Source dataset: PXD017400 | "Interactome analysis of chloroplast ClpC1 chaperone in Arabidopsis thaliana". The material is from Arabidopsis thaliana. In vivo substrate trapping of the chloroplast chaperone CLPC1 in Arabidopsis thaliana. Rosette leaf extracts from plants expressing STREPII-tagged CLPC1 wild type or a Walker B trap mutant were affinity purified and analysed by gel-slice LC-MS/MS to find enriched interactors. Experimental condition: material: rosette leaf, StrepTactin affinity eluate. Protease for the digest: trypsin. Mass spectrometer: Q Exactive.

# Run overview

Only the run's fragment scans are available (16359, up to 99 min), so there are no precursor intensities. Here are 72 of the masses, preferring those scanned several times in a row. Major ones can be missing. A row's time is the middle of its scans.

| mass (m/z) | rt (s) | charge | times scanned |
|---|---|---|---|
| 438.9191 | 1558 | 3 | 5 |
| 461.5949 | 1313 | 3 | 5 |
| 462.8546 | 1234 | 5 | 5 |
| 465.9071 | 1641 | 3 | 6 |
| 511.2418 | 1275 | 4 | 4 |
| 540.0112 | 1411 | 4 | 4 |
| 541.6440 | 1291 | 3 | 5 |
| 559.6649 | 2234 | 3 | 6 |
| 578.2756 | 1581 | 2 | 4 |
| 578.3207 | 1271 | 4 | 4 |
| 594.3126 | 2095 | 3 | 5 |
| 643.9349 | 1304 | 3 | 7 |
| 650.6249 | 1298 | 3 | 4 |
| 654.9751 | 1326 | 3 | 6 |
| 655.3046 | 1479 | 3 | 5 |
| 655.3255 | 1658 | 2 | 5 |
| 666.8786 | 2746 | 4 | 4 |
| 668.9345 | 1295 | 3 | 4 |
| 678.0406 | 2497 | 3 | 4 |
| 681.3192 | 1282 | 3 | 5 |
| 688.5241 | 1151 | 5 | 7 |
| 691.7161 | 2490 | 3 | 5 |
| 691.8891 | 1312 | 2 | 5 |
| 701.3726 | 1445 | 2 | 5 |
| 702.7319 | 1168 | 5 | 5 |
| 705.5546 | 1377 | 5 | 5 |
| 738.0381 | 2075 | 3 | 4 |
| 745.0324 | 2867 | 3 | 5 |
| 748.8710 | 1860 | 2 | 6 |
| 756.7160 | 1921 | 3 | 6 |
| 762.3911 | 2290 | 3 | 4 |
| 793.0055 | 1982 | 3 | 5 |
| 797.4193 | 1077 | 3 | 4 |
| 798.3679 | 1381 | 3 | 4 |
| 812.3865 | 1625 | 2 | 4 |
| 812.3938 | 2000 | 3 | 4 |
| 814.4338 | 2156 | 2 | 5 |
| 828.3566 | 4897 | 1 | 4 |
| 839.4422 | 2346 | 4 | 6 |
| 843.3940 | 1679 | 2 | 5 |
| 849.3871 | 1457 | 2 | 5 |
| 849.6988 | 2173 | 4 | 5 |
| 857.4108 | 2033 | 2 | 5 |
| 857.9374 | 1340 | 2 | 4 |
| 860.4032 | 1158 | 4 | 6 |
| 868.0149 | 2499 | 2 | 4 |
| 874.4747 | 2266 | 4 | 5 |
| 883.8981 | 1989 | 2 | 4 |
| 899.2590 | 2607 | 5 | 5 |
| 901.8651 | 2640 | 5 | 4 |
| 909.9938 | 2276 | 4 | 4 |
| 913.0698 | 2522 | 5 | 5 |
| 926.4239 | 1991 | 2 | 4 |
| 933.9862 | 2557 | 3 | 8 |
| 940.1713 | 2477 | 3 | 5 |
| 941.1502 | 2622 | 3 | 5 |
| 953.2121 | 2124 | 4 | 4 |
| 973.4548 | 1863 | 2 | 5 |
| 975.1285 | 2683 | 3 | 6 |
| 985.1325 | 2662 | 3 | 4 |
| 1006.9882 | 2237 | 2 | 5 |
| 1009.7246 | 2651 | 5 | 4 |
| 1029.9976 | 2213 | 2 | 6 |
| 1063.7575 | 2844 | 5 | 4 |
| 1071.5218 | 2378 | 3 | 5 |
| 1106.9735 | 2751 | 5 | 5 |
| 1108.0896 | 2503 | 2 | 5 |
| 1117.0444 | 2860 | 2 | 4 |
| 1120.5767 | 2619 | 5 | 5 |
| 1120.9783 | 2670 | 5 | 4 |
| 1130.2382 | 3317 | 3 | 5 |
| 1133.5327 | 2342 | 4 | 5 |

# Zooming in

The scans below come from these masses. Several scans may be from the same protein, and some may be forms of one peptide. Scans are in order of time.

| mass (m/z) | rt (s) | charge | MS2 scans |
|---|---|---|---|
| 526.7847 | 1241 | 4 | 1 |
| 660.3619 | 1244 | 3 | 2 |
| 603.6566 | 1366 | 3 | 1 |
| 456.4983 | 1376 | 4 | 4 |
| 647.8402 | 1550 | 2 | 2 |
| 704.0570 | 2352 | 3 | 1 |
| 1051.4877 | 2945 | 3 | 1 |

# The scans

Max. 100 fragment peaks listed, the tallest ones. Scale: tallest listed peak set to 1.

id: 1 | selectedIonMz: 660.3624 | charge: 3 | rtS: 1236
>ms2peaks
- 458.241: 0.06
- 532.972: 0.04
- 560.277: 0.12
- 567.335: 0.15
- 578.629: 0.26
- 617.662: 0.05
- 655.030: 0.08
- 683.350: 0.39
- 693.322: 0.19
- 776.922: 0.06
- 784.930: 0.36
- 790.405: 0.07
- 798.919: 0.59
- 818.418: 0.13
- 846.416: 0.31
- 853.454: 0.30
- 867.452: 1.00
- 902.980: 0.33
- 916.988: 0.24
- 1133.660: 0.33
Labelled peaks:
y(9)	1133.660
y(9)++	567.335
b(4)	458.241
b(7) +PAG	683.350
b(8) +Y	846.416
b(14)++	798.919
b(15)++ +H	867.452
b(16)++ +V	916.988
y(16)-H2O++	902.980
b(14)-NH3++	790.405
a(8)	818.418
Best match: RAETPAGYPC[Carbamidomethyl]IR[Methyl]PIHVK (0.35)

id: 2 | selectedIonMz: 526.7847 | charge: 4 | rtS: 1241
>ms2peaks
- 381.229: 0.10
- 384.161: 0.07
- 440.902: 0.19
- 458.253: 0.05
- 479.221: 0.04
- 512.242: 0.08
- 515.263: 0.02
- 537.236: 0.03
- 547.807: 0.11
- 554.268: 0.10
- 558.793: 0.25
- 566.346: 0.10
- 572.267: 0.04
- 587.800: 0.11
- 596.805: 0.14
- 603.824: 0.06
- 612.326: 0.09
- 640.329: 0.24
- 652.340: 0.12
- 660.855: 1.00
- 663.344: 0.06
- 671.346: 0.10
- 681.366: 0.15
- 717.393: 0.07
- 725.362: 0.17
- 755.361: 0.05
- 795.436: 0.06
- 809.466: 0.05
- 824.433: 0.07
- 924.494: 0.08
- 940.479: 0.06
Labelled peaks:
y(3) +PHK	381.229
y(5) +GK	566.346
y(6) +N[Deamidated]	681.366
y(7) +K	809.466
y(8) +D	924.494
y(10)++ +GI	547.807
y(11)++ +E	612.326
y(12)++ +P	660.855
y(12)+++	440.902
y(13)++ +I	717.393
y(15)++ +GV	795.436
b(6)	572.267
b(7) +V	671.346
y(12)-NH3++	652.340
int(PEGIDK)	640.329
Best match: EGQSIGVIPEGIDKN[Deamidated]GKPHK (0.98)

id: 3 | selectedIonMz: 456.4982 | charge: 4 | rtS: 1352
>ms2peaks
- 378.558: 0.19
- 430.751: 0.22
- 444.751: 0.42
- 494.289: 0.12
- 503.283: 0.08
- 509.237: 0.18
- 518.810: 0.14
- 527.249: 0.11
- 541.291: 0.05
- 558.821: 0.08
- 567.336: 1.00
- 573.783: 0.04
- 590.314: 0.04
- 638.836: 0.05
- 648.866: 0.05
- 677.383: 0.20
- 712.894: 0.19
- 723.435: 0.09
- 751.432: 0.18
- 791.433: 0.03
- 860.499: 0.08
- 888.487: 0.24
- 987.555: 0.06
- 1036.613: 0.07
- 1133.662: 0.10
Labelled peaks:
y(8)	1036.613
y(8)++	518.810
y(9) +P	1133.662
y(9)++	567.336
y(9)+++	378.558
y(10)++ +Y	648.866
y(11)++ +G	677.383
y(12)++ +A	712.894
b(6)	527.249
y(9)-NH3++	558.821
b(6)-H2O	509.237
int(PC[Carbamidomethyl]IR[Methyl])	541.291
int(PC[Carbamidomethyl]IR[Methyl]PI)	751.432
Best match: AETPAGYPC[Carbamidomethyl]IR[Methyl]PIHVK (0.35)

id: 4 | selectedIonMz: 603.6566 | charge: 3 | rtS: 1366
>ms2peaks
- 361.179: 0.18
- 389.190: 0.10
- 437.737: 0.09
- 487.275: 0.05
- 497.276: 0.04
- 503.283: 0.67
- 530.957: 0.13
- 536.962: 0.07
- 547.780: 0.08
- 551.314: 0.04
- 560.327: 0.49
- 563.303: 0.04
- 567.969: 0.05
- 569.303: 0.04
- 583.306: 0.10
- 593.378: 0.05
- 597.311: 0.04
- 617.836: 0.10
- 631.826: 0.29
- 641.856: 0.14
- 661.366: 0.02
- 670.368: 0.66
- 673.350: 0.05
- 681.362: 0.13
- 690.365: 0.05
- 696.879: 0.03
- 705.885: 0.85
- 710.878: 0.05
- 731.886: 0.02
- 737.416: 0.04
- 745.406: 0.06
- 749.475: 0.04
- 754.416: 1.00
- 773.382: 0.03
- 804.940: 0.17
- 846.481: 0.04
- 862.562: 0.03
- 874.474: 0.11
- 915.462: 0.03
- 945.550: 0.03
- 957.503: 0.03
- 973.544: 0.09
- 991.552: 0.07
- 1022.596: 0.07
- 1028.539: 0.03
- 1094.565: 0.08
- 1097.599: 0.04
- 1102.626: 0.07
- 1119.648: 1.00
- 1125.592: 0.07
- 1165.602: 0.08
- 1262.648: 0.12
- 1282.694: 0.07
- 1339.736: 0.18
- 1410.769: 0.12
Labelled peaks:
y(5)	593.378
y(6) +R	749.475
y(7) +I	862.562
y(8) +C[Carbamidomethyl]	1022.596
y(9) +P	1119.648
y(9)++	560.327
y(10) +Y	1282.694
y(10)++	641.856
y(11) +G	1339.736
y(11)++	670.368
y(12) +A	1410.769
y(12)++	705.885
y(13)++ +P	754.416
y(14)++ +T	804.940
y(14)+++	536.962
y(8)-NH3++	503.283
y(9)-NH3	1102.626
b(14)-H2O++	773.382
int(PC[Carbamidomethyl]IRPI)	737.416
Best match: AETPAGYPC[Carbamidomethyl]IRPIHVK (0.99)

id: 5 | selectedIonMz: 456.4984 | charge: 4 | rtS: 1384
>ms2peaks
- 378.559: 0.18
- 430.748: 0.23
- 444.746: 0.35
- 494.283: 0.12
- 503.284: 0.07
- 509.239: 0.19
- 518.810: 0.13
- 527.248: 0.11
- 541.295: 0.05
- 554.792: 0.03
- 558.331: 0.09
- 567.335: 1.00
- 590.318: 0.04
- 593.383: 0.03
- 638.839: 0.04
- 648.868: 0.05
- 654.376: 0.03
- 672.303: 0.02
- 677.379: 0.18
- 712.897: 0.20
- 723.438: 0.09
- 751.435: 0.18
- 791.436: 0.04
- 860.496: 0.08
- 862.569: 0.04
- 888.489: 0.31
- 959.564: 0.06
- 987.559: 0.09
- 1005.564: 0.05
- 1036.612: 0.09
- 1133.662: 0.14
Labelled peaks:
y(5)	593.383
y(7) +IR	862.569
y(8) +C[Propionamide]	1036.612
y(8)++	518.810
y(9) +P	1133.662
y(9)++	567.335
y(9)+++	378.559
y(10)++ +Y	648.868
y(11)++ +G	677.379
y(12)++ +A	712.897
b(6)	527.248
b(6)-H2O	509.239
b(7)-H2O	672.303
int(PC[Propionamide]IR)	541.295
int(PC[Propionamide]IRPI)	751.435
Best match: AETPAGYPC[Propionamide]IRPIHVK (0.40)

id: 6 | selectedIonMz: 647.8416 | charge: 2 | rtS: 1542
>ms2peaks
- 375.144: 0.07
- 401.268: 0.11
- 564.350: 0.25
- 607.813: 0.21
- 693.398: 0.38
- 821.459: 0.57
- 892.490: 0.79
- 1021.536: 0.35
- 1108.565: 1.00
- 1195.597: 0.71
Labelled peaks:
y(4)	564.350
y(5) +E	693.398
y(6) +Q	821.459
y(7) +A	892.490
y(8) +E	1021.536
y(9) +S	1108.565
y(10) +S	1195.597
Best match: VSSEAQEYILR (0.90)

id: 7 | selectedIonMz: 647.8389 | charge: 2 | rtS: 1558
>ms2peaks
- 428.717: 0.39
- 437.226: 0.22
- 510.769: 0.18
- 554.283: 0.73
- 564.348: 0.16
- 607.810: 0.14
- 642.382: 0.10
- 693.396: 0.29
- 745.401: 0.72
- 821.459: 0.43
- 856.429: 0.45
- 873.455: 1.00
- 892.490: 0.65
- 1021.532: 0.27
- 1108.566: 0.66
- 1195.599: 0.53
The same precursor as scan 6 and at about the same time. The peaks in common include scan 6's y(4), y(5), y(6), y(7), y(8), y(9) and y(10).
Labelled peaks:
y(4)	564.348
y(5) +E	693.396
y(6) +Q	821.459
y(7) +A	892.490
y(8) +E	1021.532
y(9) +S	1108.566
y(10) +S	1195.599
Best match: VSSEAQEYILR (0.99)

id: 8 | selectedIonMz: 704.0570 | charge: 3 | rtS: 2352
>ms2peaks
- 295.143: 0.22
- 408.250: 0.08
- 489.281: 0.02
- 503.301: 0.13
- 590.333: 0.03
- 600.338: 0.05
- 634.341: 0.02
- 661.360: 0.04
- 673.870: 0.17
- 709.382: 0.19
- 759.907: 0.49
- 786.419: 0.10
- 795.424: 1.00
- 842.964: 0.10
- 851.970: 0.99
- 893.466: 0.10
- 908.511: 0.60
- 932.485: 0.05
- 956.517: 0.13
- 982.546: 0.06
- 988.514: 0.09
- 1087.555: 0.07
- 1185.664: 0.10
Labelled peaks:
y(5)	503.301
y(9)	956.517
y(11)++ +SR	600.338
y(12)++ +F	673.870
y(13)++ +A	709.382
y(14)++ +T	759.907
y(15)++ +A	795.424
y(16)++ +I	851.970
y(17)++ +I	908.511
b(2) +FF	295.143
y(15)-H2O++	786.419
y(16)-H2O++	842.964
Best match: FFIIATAFSRPQIDAIGSR (0.99)

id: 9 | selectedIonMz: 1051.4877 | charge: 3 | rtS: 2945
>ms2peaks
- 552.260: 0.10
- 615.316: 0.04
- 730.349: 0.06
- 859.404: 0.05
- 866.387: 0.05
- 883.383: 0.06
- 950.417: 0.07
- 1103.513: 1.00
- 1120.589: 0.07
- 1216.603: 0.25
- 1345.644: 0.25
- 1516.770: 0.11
Labelled peaks:
y(5)	615.316
y(6) +D	730.349
y(7) +E	859.404
y(9) +PF	1103.513
y(9)++	552.260
y(10) +L	1216.603
y(11) +E	1345.644
b(7)	883.383
Best match: TFYNLEDFYGNAMQIELPFEDQSQPR (0.90)

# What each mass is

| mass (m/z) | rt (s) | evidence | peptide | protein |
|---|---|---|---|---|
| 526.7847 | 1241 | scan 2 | EGQSIGVIPEGIDKN[Deamidated]GKPHK | LFNR1 |
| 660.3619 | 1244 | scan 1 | RAETPAGYPC[Carbamidomethyl]IR[Methyl]PIHVK (only a guess) | GLP1, if the peptide is right |
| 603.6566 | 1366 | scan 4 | AETPAGYPC[Carbamidomethyl]IRPIHVK | GLP1 |
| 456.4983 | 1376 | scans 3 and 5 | AETPAGYPC[Propionamide]IRPIHVK (only a guess) | GLP1, if the peptide is right |
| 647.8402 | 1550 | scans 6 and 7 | VSSEAQEYILR | MAR-binding filament-like protein (O82329) |
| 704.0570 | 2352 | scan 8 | FFIIATAFSRPQIDAIGSR | IJ |
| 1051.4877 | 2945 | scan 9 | TFYNLEDFYGNAMQIELPFEDQSQPR | IJ |

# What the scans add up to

- Scans 8 and 9: 2 peptides of Protein Iojap, chloroplastic (IJ, Q9LDY9). These scans cover residues 153-171 and 212-237 of its 238 residues.